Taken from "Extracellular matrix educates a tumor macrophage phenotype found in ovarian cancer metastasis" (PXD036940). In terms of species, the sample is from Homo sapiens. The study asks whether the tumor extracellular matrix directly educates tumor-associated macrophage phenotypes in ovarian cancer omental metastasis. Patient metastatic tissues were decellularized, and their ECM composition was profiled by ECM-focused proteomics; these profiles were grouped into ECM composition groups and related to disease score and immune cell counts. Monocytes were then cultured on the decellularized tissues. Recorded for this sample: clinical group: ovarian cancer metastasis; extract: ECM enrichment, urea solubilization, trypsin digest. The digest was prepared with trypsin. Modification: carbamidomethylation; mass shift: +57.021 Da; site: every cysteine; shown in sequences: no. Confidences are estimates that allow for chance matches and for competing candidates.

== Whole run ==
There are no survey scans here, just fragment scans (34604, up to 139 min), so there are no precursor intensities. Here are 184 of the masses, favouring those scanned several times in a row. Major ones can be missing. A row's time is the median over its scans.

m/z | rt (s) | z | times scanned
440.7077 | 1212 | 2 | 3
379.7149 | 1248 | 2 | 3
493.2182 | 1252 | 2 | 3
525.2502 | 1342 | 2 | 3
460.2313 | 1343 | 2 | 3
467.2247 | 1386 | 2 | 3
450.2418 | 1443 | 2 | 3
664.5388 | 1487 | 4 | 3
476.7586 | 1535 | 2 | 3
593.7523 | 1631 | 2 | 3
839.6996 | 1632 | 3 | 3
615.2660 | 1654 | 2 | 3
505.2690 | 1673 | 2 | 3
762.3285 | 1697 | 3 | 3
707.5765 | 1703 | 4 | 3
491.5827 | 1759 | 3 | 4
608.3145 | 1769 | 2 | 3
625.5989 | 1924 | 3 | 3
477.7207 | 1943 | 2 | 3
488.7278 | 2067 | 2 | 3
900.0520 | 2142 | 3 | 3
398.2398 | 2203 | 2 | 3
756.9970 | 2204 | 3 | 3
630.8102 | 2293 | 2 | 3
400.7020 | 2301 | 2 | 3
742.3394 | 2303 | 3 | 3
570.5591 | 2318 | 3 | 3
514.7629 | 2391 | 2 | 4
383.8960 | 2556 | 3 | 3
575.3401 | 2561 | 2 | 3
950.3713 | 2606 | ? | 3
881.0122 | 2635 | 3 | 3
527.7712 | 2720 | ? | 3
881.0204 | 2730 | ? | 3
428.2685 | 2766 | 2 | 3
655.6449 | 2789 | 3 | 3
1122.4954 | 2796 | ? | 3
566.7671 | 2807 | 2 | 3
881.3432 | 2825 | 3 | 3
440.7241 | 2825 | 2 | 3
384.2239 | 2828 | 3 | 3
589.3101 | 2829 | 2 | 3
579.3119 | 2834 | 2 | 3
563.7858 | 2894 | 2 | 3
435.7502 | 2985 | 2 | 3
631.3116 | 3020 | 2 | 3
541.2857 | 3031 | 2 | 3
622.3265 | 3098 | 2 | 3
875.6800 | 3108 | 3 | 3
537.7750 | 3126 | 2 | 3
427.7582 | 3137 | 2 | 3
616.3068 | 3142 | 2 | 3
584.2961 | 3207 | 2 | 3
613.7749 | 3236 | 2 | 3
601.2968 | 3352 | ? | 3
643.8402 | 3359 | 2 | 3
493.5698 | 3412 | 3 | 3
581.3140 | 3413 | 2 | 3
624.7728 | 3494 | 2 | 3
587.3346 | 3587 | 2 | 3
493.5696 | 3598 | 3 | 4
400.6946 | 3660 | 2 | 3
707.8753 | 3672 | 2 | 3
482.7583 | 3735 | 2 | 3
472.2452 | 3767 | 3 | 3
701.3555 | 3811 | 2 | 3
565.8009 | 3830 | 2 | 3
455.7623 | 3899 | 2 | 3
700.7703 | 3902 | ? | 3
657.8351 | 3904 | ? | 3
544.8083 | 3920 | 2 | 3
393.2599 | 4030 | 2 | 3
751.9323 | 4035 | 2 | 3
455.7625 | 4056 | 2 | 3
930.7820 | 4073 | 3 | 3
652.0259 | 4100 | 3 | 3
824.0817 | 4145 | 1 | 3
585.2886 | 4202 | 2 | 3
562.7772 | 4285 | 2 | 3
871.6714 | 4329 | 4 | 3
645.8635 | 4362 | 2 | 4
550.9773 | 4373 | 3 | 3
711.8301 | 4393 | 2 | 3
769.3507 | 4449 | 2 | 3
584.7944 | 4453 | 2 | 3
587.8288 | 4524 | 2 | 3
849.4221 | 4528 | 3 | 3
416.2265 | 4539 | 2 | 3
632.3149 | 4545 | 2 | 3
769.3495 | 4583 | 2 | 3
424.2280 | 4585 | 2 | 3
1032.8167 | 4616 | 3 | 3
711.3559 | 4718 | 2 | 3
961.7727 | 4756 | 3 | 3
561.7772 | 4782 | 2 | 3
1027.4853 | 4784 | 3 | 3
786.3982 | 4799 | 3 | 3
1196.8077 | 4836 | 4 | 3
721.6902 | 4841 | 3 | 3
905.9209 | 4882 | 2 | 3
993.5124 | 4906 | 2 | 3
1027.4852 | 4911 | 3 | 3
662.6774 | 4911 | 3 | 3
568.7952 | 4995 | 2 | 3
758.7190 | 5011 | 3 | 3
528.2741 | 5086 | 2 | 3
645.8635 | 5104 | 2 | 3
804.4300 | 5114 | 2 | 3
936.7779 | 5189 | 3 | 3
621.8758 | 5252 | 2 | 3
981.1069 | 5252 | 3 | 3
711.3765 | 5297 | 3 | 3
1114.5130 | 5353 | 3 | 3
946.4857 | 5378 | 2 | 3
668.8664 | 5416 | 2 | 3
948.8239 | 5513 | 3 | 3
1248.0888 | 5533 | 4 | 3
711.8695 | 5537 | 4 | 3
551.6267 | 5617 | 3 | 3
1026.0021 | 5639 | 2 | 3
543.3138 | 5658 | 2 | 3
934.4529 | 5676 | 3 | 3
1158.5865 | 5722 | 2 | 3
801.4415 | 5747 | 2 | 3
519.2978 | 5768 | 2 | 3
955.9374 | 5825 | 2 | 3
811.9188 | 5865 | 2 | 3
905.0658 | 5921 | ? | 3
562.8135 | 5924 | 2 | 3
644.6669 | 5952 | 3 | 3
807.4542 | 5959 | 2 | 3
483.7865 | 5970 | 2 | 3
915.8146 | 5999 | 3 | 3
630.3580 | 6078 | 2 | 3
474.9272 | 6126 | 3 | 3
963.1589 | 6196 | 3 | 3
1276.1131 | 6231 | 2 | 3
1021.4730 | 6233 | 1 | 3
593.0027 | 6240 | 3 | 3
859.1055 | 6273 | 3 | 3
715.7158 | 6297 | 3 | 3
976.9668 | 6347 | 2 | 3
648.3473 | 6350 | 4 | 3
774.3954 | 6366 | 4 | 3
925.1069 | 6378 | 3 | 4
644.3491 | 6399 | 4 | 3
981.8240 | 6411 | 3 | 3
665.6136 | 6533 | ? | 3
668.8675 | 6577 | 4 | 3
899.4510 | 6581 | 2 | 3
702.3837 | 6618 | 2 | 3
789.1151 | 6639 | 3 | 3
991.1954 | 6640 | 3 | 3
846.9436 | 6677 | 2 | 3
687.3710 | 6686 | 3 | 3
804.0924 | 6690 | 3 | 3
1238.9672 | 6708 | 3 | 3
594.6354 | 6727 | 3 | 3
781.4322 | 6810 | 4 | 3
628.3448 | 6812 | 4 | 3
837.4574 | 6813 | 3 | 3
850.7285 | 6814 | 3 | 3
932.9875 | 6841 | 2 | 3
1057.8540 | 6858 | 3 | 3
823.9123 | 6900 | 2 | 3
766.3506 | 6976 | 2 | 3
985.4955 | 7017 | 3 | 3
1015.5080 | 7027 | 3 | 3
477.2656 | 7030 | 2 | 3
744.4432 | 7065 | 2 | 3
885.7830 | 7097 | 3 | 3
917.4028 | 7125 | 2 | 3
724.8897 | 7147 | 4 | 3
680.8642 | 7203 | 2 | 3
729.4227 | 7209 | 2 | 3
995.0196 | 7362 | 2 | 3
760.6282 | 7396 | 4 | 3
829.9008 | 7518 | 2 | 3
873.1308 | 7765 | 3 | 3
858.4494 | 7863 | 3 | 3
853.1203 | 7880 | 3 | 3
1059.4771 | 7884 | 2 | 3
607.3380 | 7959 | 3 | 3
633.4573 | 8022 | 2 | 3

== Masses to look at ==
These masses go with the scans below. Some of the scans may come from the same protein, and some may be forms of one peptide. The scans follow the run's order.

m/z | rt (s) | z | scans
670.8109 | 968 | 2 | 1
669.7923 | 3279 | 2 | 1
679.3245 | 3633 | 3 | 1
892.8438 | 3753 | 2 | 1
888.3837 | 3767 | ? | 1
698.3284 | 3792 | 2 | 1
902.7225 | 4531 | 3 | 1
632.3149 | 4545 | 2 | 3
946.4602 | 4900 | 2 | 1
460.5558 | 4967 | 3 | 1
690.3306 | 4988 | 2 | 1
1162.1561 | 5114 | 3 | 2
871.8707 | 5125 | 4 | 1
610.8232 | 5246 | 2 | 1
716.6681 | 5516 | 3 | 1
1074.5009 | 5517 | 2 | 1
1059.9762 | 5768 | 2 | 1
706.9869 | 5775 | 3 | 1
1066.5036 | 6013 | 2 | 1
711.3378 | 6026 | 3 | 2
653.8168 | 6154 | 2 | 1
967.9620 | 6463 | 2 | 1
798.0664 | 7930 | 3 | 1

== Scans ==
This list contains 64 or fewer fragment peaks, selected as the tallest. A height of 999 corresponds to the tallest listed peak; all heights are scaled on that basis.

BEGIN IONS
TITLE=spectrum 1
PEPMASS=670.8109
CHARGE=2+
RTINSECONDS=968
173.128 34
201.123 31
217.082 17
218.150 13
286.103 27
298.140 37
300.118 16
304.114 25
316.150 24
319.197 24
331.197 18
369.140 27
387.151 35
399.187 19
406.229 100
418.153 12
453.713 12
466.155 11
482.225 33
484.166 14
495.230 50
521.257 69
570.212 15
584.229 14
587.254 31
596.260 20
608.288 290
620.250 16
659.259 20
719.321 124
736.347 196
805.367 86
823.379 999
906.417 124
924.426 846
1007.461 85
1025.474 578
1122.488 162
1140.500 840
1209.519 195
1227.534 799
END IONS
Assignments:
173.128  a2
201.123  b2
217.082  internal-DT
218.150  y2
286.103  internal-SDT-H2O
298.140  b3-H2O
304.114  internal-SDT
316.150  b3
319.197  y3
399.187  b4-H2O
406.229  y4
418.153  internal-SQSN(+0.98)
453.713  y9-H2O^2
521.257  y5
608.288  y6
719.321  y7-NH3
736.347  y7
805.367  y8-H2O
823.379  y8
906.417  y9-H2O
924.426  y9
1007.461  y10-H2O
1025.474  y10
1122.488  y11-H2O
1140.500  y11
1209.519  y12-H2O
1227.534  y12
Call: LSDTTSQSN(+0.98)STAK
Certainty: 0.99
Protein: Laminin subunit beta-1 (LAMB1, P07942)

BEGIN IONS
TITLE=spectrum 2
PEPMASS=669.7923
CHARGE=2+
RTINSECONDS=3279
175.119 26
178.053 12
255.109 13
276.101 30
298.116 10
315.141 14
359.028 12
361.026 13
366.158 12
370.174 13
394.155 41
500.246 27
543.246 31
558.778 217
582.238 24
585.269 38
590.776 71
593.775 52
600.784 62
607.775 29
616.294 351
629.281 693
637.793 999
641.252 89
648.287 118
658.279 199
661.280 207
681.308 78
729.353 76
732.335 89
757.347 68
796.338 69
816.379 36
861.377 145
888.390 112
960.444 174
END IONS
Assignments:
175.119  y1
298.116  b2-NH3
315.141  b2
370.174  b6-H2O^2
500.246  internal-RVED
558.778  y9-CH4SO^2
582.238  y4
590.776  y9^2
637.793  precursor-CH4SO^2
641.252  b5-NH3
658.279  b5
661.280  precursor-NH3^2
681.308  y5
729.353  a6
732.335  y6-CH4SO
757.347  b6
796.338  y6
861.377  y7-CH4SO
888.390  b7
960.444  y8-CH4SO
Call: (+43.01)-DRVEDVMM(+15.99)ER
Certainty: 0.80
Protein: Laminin subunit beta-1 (LAMB1, P07942), if the peptide is right

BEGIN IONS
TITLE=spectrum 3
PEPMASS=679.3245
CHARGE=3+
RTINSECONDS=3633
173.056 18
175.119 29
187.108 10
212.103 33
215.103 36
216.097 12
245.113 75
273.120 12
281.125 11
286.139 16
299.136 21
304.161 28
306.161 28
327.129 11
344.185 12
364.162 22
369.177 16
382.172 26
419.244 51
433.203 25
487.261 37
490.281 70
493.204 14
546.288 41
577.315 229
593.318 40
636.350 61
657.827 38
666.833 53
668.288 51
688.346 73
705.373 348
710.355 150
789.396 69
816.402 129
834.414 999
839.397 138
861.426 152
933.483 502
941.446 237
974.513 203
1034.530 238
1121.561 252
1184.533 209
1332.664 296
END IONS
Assignments:
175.119  y1
187.108  a2
212.103  internal-PN
215.103  b2
216.097  internal-QS
281.125  internal-PNS-H2O
286.139  b3
299.136  internal-PNS
306.161  y2
344.185  y6-H2O^2
419.244  y3
490.281  y4
577.315  y5
657.827  y12-H2O^2
666.833  y12^2
688.346  y6-NH3
705.373  y6
816.402  y7-H2O
834.414  y7
933.483  y8
1034.530  y9
1121.561  y10
1184.533  b12-H2O
1332.664  y12
Call: VN(+0.98)ASTTEPNSTVEQSALMR
Certainty: 0.90
Protein: Laminin subunit beta-1 (LAMB1, P07942)

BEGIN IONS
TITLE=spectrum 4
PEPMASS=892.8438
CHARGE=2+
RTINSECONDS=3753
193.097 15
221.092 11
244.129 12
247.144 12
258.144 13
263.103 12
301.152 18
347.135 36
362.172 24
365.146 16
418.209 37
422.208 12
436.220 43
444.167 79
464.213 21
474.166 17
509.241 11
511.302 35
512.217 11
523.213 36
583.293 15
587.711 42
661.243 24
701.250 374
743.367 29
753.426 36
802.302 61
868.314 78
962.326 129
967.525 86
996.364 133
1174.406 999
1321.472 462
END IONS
Assignments:
193.097  a2
221.092  b2
244.129  internal-SGV
247.144  internal-VF
347.135  b4-H2O
365.146  b4
436.220  a5
444.167  y3
464.213  b5
474.166  internal-PDCT
587.711  y9^2
661.243  y10^2
701.250  y5
802.302  y6
962.326  y7
1174.406  y9
1321.472  y10
Call: GYSGVFPDCTPCHQC
Certainty: 0.99
Protein: Laminin subunit beta-1 (LAMB1, P07942)

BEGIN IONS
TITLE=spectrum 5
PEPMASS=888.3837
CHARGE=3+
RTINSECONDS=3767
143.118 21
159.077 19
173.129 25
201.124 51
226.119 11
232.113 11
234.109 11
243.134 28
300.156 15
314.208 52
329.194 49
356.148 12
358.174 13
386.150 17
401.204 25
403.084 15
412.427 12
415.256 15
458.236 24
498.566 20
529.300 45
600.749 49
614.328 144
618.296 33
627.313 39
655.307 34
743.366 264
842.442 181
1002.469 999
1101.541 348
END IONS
Assignments:
143.118  a2
159.077  internal-TG
226.119  internal-PQ
243.134  internal-IE
300.156  b3
329.194  y3
386.150  internal-PQC
401.204  b4
458.236  y4
614.328  y6
743.366  y7
842.442  y8
1002.469  y9
1101.541  y10
Call: GIETPQCDQSTGQCVCVEGVEGPR
Certainty: 0.90
Protein: Laminin subunit beta-1 (LAMB1, P07942)

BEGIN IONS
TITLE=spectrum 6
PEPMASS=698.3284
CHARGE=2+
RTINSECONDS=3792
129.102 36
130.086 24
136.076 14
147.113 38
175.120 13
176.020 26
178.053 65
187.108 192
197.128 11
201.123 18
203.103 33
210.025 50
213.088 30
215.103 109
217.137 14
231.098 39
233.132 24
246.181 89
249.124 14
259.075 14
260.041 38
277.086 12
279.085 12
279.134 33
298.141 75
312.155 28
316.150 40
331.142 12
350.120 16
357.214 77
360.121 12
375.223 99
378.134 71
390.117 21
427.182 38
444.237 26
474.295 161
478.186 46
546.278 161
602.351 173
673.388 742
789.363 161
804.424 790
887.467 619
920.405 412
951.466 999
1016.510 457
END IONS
Assignments:
129.102  y1-H2O
130.086  y1-NH3
147.113  y1
187.108  a2
201.123  internal-VT
203.103  internal-TE-CO
213.088  internal-TE-H2O
215.103  b2
231.098  internal-TE
246.181  y2
259.075  internal-EM(+15.99)-H2O
277.086  internal-EM(+15.99)
279.085  internal-M(+15.99)M
298.141  b3-H2O
316.150  b3
331.142  internal-MAQ
350.120  internal-M(+15.99)MA
357.214  y3-H2O
360.121  internal-TEM(+15.99)-H2O
375.223  y3
378.134  internal-TEM(+15.99)
427.182  b4-H2O
474.295  y4
602.351  y5
673.388  y6
804.424  y7
887.467  y8-CH4SO
951.466  y8
1016.510  y9-CH4SO
Call: DVTEM(+15.99)MAQVEVK
Certainty: 0.98
Protein: Laminin subunit beta-1 (LAMB1, P07942)

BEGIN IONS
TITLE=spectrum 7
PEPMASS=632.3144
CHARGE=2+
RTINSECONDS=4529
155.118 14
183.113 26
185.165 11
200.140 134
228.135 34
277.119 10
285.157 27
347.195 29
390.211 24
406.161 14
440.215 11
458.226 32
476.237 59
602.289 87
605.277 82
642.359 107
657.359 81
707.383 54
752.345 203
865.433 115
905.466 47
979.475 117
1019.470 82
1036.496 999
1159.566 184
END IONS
Assignments:
200.140  a2
228.135  b2
277.119  internal-FE
285.157  b3
347.195  y3
406.161  internal-FEE
458.226  y4-H2O
476.237  y4
605.277  y5
752.345  y6
865.433  y7
979.475  y8
1019.470  y9-NH3
1036.496  y9
Call: NIGNLFEEAEK
Certainty: 0.99
Protein: Laminin subunit beta-1 (LAMB1, P07942)

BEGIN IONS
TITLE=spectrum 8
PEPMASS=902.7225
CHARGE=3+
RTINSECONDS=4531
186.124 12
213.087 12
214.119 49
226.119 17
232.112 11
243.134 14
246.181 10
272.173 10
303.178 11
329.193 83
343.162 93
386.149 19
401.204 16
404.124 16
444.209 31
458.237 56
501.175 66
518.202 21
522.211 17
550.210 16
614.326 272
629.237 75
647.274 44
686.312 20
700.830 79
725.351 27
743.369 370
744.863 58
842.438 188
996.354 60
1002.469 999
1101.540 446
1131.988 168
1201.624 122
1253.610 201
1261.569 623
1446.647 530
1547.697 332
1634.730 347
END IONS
Compared with scan 5, the neutral mass is about 43.02 Da heavier. The peaks in common include scan 5's y3, y4, y6, y7, y8, y9 and y10. Shifted by that mass: that scan's b4 to 444.209.
Assignments:
186.124  a2
214.119  b2
226.119  internal-PQ
243.134  internal-IE
272.173  y2
329.193  y3
343.162  b3
386.149  internal-PQC
404.124  internal-QCD
444.209  b4
458.237  y4
501.175  internal-PQCD
614.326  y6
629.237  internal-PQCDQ
686.312  y12-H2O^2
743.369  y7
842.438  y8
1002.469  y9
1101.540  y10
1131.988  y20^2
1261.569  y11
1446.647  y13
1547.697  y14
1634.730  y15
Call: (+43.01)-GIETPQCDQSTGQCVCVEGVEGPR
Certainty: 0.50
Protein: Laminin subunit beta-1 (LAMB1, P07942), if the peptide is right

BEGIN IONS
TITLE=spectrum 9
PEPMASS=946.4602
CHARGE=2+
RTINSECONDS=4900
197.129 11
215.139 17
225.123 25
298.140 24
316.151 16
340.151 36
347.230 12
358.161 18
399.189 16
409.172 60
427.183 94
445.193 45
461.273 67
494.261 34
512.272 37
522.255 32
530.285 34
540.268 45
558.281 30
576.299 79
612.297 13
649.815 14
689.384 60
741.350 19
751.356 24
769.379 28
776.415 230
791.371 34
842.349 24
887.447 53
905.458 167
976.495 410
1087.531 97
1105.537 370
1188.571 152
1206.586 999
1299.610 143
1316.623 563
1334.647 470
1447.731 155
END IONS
Assignments:
215.139  a2
225.123  b2-H2O
298.140  internal-LDS-H2O
316.151  internal-LDS
340.151  b3-H2O
347.230  y3
358.161  b3
427.183  b4-H2O
445.193  b4
461.273  y4
530.285  a5
540.268  b5-H2O
558.281  b5
576.299  y5
689.384  y6
769.379  b7-H2O
776.415  y7
887.447  y8-H2O
905.458  y8
976.495  y9
1087.531  y10-H2O
1105.537  y10
1188.571  y11-H2O
1206.586  y11
1316.623  b12
1334.647  y12
1447.731  y13
Call: ELDSLQTEAESLDNTVK
Certainty: 0.99
Protein: Laminin subunit beta-1 (LAMB1, P07942)

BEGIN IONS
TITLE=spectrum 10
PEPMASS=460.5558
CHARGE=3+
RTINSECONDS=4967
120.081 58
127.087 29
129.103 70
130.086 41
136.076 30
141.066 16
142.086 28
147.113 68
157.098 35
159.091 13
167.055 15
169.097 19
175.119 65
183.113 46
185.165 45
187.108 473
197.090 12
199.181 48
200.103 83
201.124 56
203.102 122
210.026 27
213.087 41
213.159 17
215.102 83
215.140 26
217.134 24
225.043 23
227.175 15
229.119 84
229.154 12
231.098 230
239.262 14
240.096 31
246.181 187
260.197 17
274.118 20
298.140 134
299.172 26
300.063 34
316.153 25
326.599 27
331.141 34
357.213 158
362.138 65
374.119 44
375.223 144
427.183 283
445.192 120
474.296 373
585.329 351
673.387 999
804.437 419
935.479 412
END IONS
Compared with scan 6, this peptide measures about 16.00 Da lighter. Shared peaks include that scan's b2, b3, y1, y2, y3, y4, y6 and y7. Shifted by that mass: scan 6's y8 to 935.479.
Assignments:
129.103  y1-H2O
130.086  y1-NH3
147.113  y1
183.113  internal-VT-H2O
187.108  a2
197.090  b2-H2O
200.103  internal-AQ
201.124  internal-VT
203.102  internal-TE-CO
213.087  internal-TE-H2O
215.102  b2
229.119  internal-VE
229.154  y2-NH3
231.098  internal-TE
246.181  y2
298.140  b3-H2O
299.172  internal-AQV
316.153  b3
331.141  internal-MAQ
357.213  y3-H2O
362.138  internal-TEM
375.223  y3
427.183  b4-H2O
445.192  b4
474.296  y4
585.329  y5-NH3
673.387  y6
804.437  y7
935.479  y8
Call: DVTEMMAQVEVK
Certainty: 0.99
Protein: Laminin subunit beta-1 (LAMB1, P07942)

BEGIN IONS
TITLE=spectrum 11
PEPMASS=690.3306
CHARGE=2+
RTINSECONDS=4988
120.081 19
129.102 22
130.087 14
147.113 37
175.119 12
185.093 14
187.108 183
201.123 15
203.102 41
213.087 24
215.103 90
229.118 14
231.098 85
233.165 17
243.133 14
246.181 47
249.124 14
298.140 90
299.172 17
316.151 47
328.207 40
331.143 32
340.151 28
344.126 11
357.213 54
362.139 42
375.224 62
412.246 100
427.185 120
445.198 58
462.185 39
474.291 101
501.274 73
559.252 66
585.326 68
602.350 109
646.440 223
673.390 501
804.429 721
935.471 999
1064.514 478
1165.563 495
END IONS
Same neutral mass as scan 10, in a different charge state and at about the same time. Shared peaks include scan 10's b4, y1, y2, y3, y4, y6, y7 and y8.
Assignments:
129.102  y1-H2O
130.087  y1-NH3
147.113  y1
187.108  a2
201.123  internal-VT
203.102  internal-TE-CO
213.087  internal-TE-H2O
215.103  b2
229.118  internal-VE
231.098  internal-TE
246.181  y2
298.140  b3-H2O
299.172  internal-AQV
316.151  b3
331.143  internal-MAQ
344.126  internal-TEM-H2O
357.213  y3-H2O
362.139  internal-TEM
375.224  y3
427.185  b4-H2O
445.198  b4
462.185  internal-MMAQ
474.291  y4
585.326  y5-NH3
602.350  y5
673.390  y6
804.429  y7
935.471  y8
1064.514  y9
1165.563  y10
Call: DVTEMMAQVEVK
Certainty: 0.99
Protein: Laminin subunit beta-1 (LAMB1, P07942)

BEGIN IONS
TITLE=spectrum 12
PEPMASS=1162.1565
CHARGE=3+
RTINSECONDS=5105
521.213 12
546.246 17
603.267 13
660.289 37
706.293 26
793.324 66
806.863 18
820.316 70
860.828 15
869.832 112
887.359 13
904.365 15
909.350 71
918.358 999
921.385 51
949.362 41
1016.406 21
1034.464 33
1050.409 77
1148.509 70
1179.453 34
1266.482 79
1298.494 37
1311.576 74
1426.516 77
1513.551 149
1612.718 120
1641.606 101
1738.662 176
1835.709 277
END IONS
Assignments:
546.246  y4
603.267  y5
660.289  y6
820.316  y7
860.828  y16-H2O^2
869.832  y16^2
909.350  y17-H2O^2
918.358  y17^2
949.362  y8
1050.409  y9
1179.453  y10
1266.482  y11
1426.516  y12
1513.551  y13
1641.606  y15
1738.662  y16
1835.709  y17
Call: LQSLDLSAAAEMTCGTPPGASCSETECGGPNCR
Certainty: 0.90
Protein: Laminin subunit beta-1 (LAMB1, P07942)

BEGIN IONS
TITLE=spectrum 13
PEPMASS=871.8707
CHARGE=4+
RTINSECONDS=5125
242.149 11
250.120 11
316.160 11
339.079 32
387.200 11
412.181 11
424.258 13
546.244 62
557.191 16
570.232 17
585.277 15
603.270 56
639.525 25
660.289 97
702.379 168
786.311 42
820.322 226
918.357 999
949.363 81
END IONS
Same neutral mass as scan 12, in a different charge state and at about the same time. The peaks in common include that scan's y4, y5, y6, y7, y8 and y17^2.
Assignments:
242.149  b2
424.258  b4-H2O
546.244  y4
570.232  internal-PPGASC
603.270  y5
660.289  y6
820.322  y7
918.357  y17^2
949.363  y8
Call: LQSLDLSAAAEMTCGTPPGASCSETECGGPNCR
Certainty: 0.60
Protein: Laminin subunit beta-1 (LAMB1, P07942), if the peptide is right

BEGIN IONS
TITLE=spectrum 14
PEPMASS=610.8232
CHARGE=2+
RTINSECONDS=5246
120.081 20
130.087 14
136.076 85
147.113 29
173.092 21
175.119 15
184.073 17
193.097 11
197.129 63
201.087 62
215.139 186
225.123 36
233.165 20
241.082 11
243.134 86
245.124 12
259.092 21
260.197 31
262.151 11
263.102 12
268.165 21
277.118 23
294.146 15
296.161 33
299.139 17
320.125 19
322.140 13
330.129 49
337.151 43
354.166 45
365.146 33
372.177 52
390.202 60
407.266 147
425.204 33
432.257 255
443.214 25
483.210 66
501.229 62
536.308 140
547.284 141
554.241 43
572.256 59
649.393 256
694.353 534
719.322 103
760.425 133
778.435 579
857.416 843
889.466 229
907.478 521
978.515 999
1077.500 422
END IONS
Assignments:
120.081  immonium F
130.087  y1-NH3
147.113  y1
173.092  internal-AE-CO
201.087  internal-AE
215.139  a2
225.123  b2-H2O
241.082  internal-EQ(+0.98)-H2O
243.134  b2
259.092  internal-EQ(+0.98)
260.197  y2
277.118  internal-EF
296.161  b3-H2O
330.129  internal-AEQ(+0.98)
354.166  internal-EQ(+0.98)L-H2O
372.177  internal-EQ(+0.98)L
390.202  internal-LEF
407.266  y3
425.204  b4-H2O
443.214  b4
536.308  y4
554.241  b5-H2O
572.256  b5
649.393  y5
760.425  y6-H2O
778.435  y6
889.466  y7-H2O
907.478  y7
978.515  y8
Call: ELAEQ(+0.98)LEFIK
Certainty: 0.99
Protein: Laminin subunit beta-1 (LAMB1, P07942)

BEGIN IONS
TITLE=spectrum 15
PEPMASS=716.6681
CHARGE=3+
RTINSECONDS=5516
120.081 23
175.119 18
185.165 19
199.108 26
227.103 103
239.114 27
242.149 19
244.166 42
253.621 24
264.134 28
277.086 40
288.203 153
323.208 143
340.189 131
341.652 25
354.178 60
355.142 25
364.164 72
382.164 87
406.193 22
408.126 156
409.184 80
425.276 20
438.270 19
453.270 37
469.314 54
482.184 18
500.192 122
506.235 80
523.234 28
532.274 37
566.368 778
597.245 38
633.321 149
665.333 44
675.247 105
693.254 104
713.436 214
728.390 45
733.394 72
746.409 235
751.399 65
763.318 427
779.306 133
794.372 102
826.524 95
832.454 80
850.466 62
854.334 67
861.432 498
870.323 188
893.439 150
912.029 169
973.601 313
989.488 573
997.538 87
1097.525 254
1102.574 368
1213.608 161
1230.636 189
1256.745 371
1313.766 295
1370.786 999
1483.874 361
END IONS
Assignments:
175.119  y1
277.086  b2
288.203  y2
354.178  internal-PQQ
408.126  b3
532.274  y4
633.321  y5
675.247  b6-H2O
693.254  b6
746.409  y6
861.432  y7
989.488  y8
1102.574  y9
1213.608  y10-NH3
1230.636  y10
Call: M(+15.99)EMPSTPQQLQN(+0.98)LTEDIR
Certainty: 0.95
Protein: Laminin subunit beta-1 (LAMB1, P07942)

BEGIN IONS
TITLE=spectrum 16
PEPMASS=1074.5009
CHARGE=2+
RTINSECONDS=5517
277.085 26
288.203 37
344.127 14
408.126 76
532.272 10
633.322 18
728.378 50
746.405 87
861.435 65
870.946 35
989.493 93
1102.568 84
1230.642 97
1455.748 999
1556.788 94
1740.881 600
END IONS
Same neutral mass as scan 15, in a different charge state and at about the same time. Shared peaks include scan 15's y2, y4, y5, y6, y7, y8, y9 and y10.
Assignments:
277.085  b2
288.203  y2
344.127  b3-CH4SO
408.126  b3
532.272  y4
633.322  y5
728.378  y12^2
746.405  y6
861.435  y7
870.946  y15^2
989.493  y8
1102.568  y9
1230.642  y10
1455.748  y12
1556.788  y13
1740.881  y15
Call: M(+15.99)EMPSTPQQLQN(+0.98)LTEDIR
Certainty: 0.90
Next best: MEM(+15.99)PSTPQQLQN(+0.98)LTEDIR (0.10)
Protein: Laminin subunit beta-1 (LAMB1, P07942)

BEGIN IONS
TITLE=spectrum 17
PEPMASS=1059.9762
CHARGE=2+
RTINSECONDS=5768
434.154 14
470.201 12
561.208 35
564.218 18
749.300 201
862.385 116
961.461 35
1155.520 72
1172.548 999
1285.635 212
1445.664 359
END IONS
Assignments:
434.154  internal-CLC
561.208  b5
564.218  y4
749.300  y6
862.385  y7
961.461  y8
1155.520  y10-NH3
1172.548  y10
1285.635  y11
1445.664  y12
Call: (+43.01)-ATGQCLCLPNVIGQNCDR
Certainty: 0.35
Protein: Laminin subunit beta-1 (LAMB1, P07942), if the peptide is right

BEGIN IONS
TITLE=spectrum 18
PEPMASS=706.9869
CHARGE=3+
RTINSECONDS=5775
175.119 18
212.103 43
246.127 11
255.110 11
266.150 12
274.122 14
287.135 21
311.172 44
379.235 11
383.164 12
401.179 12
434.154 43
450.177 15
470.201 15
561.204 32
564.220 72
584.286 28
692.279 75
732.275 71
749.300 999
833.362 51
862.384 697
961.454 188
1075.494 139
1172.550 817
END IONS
Assignments:
175.119  y1
212.103  internal-PN
246.127  internal-CL-CO
255.110  b3-H2O
274.122  internal-CL
287.135  internal-TGQ
311.172  internal-PNV
383.164  b4-H2O
401.179  b4
434.154  internal-CLC
450.177  y3
561.204  b5
564.220  y4
692.279  y5
732.275  y6-NH3
749.300  y6
862.384  y7
961.454  y8
1075.494  y9
1172.550  y10
Call: (+43.01)-ATGQCLCLPNVIGQNCDR
Certainty: 0.85
Protein: Laminin subunit beta-1 (LAMB1, P07942)

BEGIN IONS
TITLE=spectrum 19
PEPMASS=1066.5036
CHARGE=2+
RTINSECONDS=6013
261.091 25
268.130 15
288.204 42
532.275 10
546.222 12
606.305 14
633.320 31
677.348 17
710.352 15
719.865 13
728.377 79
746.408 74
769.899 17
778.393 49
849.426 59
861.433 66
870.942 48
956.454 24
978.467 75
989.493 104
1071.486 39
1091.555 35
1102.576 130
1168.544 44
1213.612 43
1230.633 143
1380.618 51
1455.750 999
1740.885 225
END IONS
Against scan 15, the neutral mass is about 15.99 Da lighter. Recurring here: that scan's y2, y4, y5, y6, y7, y8, y9 and y10. Shifted by that mass: that scan's b2 to 261.091.
Assignments:
261.091  b2
288.204  y2
532.275  y4
633.320  y5
710.352  internal-PQQLQN(+0.98)
719.865  y12-NH3^2
728.377  y12^2
746.408  y6
769.899  y13-H2O^2
861.433  y7
870.942  y15^2
989.493  y8
1102.576  y9
1213.612  y10-NH3
1230.633  y10
1455.750  y12
1740.885  y15
Call: MEMPSTPQQLQN(+0.98)LTEDIR
Certainty: 0.98
Protein: Laminin subunit beta-1 (LAMB1, P07942)

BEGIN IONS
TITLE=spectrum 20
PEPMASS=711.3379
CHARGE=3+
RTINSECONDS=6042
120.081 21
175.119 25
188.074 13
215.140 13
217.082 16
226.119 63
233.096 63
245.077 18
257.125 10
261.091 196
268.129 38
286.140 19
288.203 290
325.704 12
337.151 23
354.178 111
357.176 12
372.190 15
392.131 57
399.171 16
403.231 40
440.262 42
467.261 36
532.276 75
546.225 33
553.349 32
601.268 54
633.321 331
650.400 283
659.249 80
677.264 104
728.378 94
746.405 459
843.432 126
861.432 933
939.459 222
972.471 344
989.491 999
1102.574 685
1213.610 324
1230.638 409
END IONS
Same neutral mass as scan 19, in a different charge state and at about the same time. The peaks in common include scan 19's y4, y5, y6, y7, y8, y9, y10 and y12^2.
Assignments:
175.119  y1
215.140  internal-LT
217.082  internal-ED-CO
226.119  internal-PQ
233.096  a2
245.077  internal-ED
257.125  internal-QQ
261.091  b2
268.129  internal-PST-H2O
286.140  internal-PST
288.203  y2
354.178  internal-PQQ
357.176  internal-LQN(+0.98)
392.131  b3
403.231  y3
467.261  internal-PQQL
532.276  y4
633.321  y5
659.249  b6-H2O
677.264  b6
728.378  y12^2
746.405  y6
861.432  y7
972.471  y8-NH3
989.491  y8
1102.574  y9
1213.610  y10-NH3
1230.638  y10
Call: MEMPSTPQQLQN(+0.98)LTEDIR
Certainty: 0.99
Protein: Laminin subunit beta-1 (LAMB1, P07942)

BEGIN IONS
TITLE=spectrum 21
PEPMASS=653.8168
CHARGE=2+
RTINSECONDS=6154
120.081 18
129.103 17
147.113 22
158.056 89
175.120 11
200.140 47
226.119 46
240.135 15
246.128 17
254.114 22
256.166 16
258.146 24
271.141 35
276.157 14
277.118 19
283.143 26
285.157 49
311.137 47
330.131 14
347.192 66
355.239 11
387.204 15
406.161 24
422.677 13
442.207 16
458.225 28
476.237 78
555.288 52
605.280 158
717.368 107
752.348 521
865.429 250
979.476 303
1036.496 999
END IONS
Against scan 7, this peptide measures about 43.00 Da heavier. The peaks in common include scan 7's y3, y4, y5, y6, y7, y8 and y9. Shifted by that mass: that scan's b2 to 271.141.
Assignments:
120.081  immonium F
129.103  y1-H2O
147.113  y1
158.056  b1
254.114  b2-NH3
258.146  y2-H2O
271.141  b2
276.157  y2
277.118  internal-FE
285.157  internal-IGN
311.137  b3-NH3
330.131  internal-EEA
347.192  y3
406.161  internal-FEE
442.207  b4
458.225  y4-H2O
476.237  y4
555.288  b5
605.280  y5
752.348  y6
865.429  y7
979.476  y8
1036.496  y9
Call: (+43.01)-NIGNLFEEAEK
Certainty: 0.90
Protein: Laminin subunit beta-1 (LAMB1, P07942)

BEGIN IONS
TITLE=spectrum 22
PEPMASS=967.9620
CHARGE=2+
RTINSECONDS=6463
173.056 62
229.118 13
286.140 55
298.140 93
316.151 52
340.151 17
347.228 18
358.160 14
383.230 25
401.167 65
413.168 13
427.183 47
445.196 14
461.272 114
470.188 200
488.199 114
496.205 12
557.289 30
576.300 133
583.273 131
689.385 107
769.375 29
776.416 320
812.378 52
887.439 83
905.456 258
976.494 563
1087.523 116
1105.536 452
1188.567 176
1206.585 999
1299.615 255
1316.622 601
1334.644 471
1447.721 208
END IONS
Relative to scan 9, the neutral mass is about 43.00 Da heavier. Shared peaks include scan 9's y6, y7, y8, y9, y10, y11, y12 and y13. Moved by the same mass: scan 9's b3 to 401.167, b4 to 488.199.
Assignments:
173.056  b1
229.118  internal-LD
286.140  b2
298.140  internal-LDS-H2O
316.151  internal-LDS
347.228  y3
401.167  b3
445.196  internal-ESLD
461.272  y4
470.188  b4-H2O
488.199  b4
576.300  y5
583.273  b5-H2O
689.385  y6
776.416  y7
812.378  b7-H2O
887.439  y8-H2O
905.456  y8
976.494  y9
1087.523  y10-H2O
1105.536  y10
1188.567  y11-H2O
1206.585  y11
1316.622  y12-H2O
1334.644  y12
1447.721  y13
Call: (+43.01)-ELDSLQTEAESLDNTVK
Certainty: 0.90
Protein: Laminin subunit beta-1 (LAMB1, P07942)

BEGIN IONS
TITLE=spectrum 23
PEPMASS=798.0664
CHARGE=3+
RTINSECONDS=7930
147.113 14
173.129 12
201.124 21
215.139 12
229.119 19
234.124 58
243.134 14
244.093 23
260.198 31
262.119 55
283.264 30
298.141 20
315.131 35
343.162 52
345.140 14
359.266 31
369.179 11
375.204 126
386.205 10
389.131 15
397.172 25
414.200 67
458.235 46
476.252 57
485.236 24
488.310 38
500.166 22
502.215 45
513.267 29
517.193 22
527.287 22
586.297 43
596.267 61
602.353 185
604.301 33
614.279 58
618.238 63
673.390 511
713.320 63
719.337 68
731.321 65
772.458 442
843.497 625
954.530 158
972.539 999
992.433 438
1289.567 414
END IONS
Assignments:
147.113  y1
173.129  internal-SI-CO
201.124  internal-SI
215.139  internal-LT
229.119  internal-DL
234.124  a2
243.134  internal-IE
244.093  internal-QD
260.198  y2
262.119  b2
315.131  internal-ANE
343.162  internal-NEV
345.140  internal-TQD
359.266  y3
375.204  b3
389.131  internal-DSAD
414.200  internal-VANE
476.252  b4
488.310  y4
586.297  b5-H2O
602.353  y5
673.390  y6
719.337  b6
772.458  y7
843.497  y8
954.530  y9-H2O
972.539  y9
992.433  b9
1289.567  b12-H2O
Call: NFLTQDSADLDSIEAVANEVLK
Certainty: 0.99
Protein: Laminin subunit beta-1 (LAMB1, P07942)

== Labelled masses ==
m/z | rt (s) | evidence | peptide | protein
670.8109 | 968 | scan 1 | LSDTTSQSN(+0.98)STAK | LAMB1
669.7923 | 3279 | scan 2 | (+43.01)-DRVEDVMM(+15.99)ER (uncertain) | LAMB1, if the peptide is right
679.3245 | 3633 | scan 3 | VN(+0.98)ASTTEPNSTVEQSALMR | LAMB1
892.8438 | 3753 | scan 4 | GYSGVFPDCTPCHQC | LAMB1
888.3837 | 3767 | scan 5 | GIETPQCDQSTGQCVCVEGVEGPR | LAMB1
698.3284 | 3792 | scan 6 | DVTEM(+15.99)MAQVEVK | LAMB1
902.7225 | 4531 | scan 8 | (+43.01)-GIETPQCDQSTGQCVCVEGVEGPR (uncertain) | LAMB1, if the peptide is right
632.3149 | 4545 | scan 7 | NIGNLFEEAEK | LAMB1
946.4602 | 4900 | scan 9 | ELDSLQTEAESLDNTVK | LAMB1
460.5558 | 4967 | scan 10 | DVTEMMAQVEVK | LAMB1
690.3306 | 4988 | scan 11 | DVTEMMAQVEVK | LAMB1
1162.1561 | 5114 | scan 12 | LQSLDLSAAAEMTCGTPPGASCSETECGGPNCR | LAMB1
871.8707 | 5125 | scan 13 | LQSLDLSAAAEMTCGTPPGASCSETECGGPNCR (uncertain) | LAMB1, if the peptide is right
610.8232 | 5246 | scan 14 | ELAEQ(+0.98)LEFIK | LAMB1
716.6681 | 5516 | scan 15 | M(+15.99)EMPSTPQQLQN(+0.98)LTEDIR | LAMB1
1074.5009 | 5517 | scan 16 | M(+15.99)EMPSTPQQLQN(+0.98)LTEDIR (site uncertain) | LAMB1
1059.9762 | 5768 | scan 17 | (+43.01)-ATGQCLCLPNVIGQNCDR (only a guess) | LAMB1, if the peptide is right
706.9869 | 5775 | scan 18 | (+43.01)-ATGQCLCLPNVIGQNCDR | LAMB1
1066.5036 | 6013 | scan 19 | MEMPSTPQQLQN(+0.98)LTEDIR | LAMB1
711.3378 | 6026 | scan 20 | MEMPSTPQQLQN(+0.98)LTEDIR | LAMB1
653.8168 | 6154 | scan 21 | (+43.01)-NIGNLFEEAEK | LAMB1
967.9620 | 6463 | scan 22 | (+43.01)-ELDSLQTEAESLDNTVK | LAMB1
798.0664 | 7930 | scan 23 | NFLTQDSADLDSIEAVANEVLK | LAMB1

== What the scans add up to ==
- Scans 1, 3, 4, 5, 6, 7, 9, 10, 11, 12, 14, 15, 16, 18, 19, 20, 21, 22 and 23: 12 peptides of Laminin subunit beta-1 (LAMB1, P07942). These scans cover residues 1050-1067, 1138-1161, 1168-1182, 1245-1255, 1259-1310, 1335-1353, 1385-1417 and 1509-1548 of its 1786 residues. Scans 2, 8, 13 and 17 may belong here too.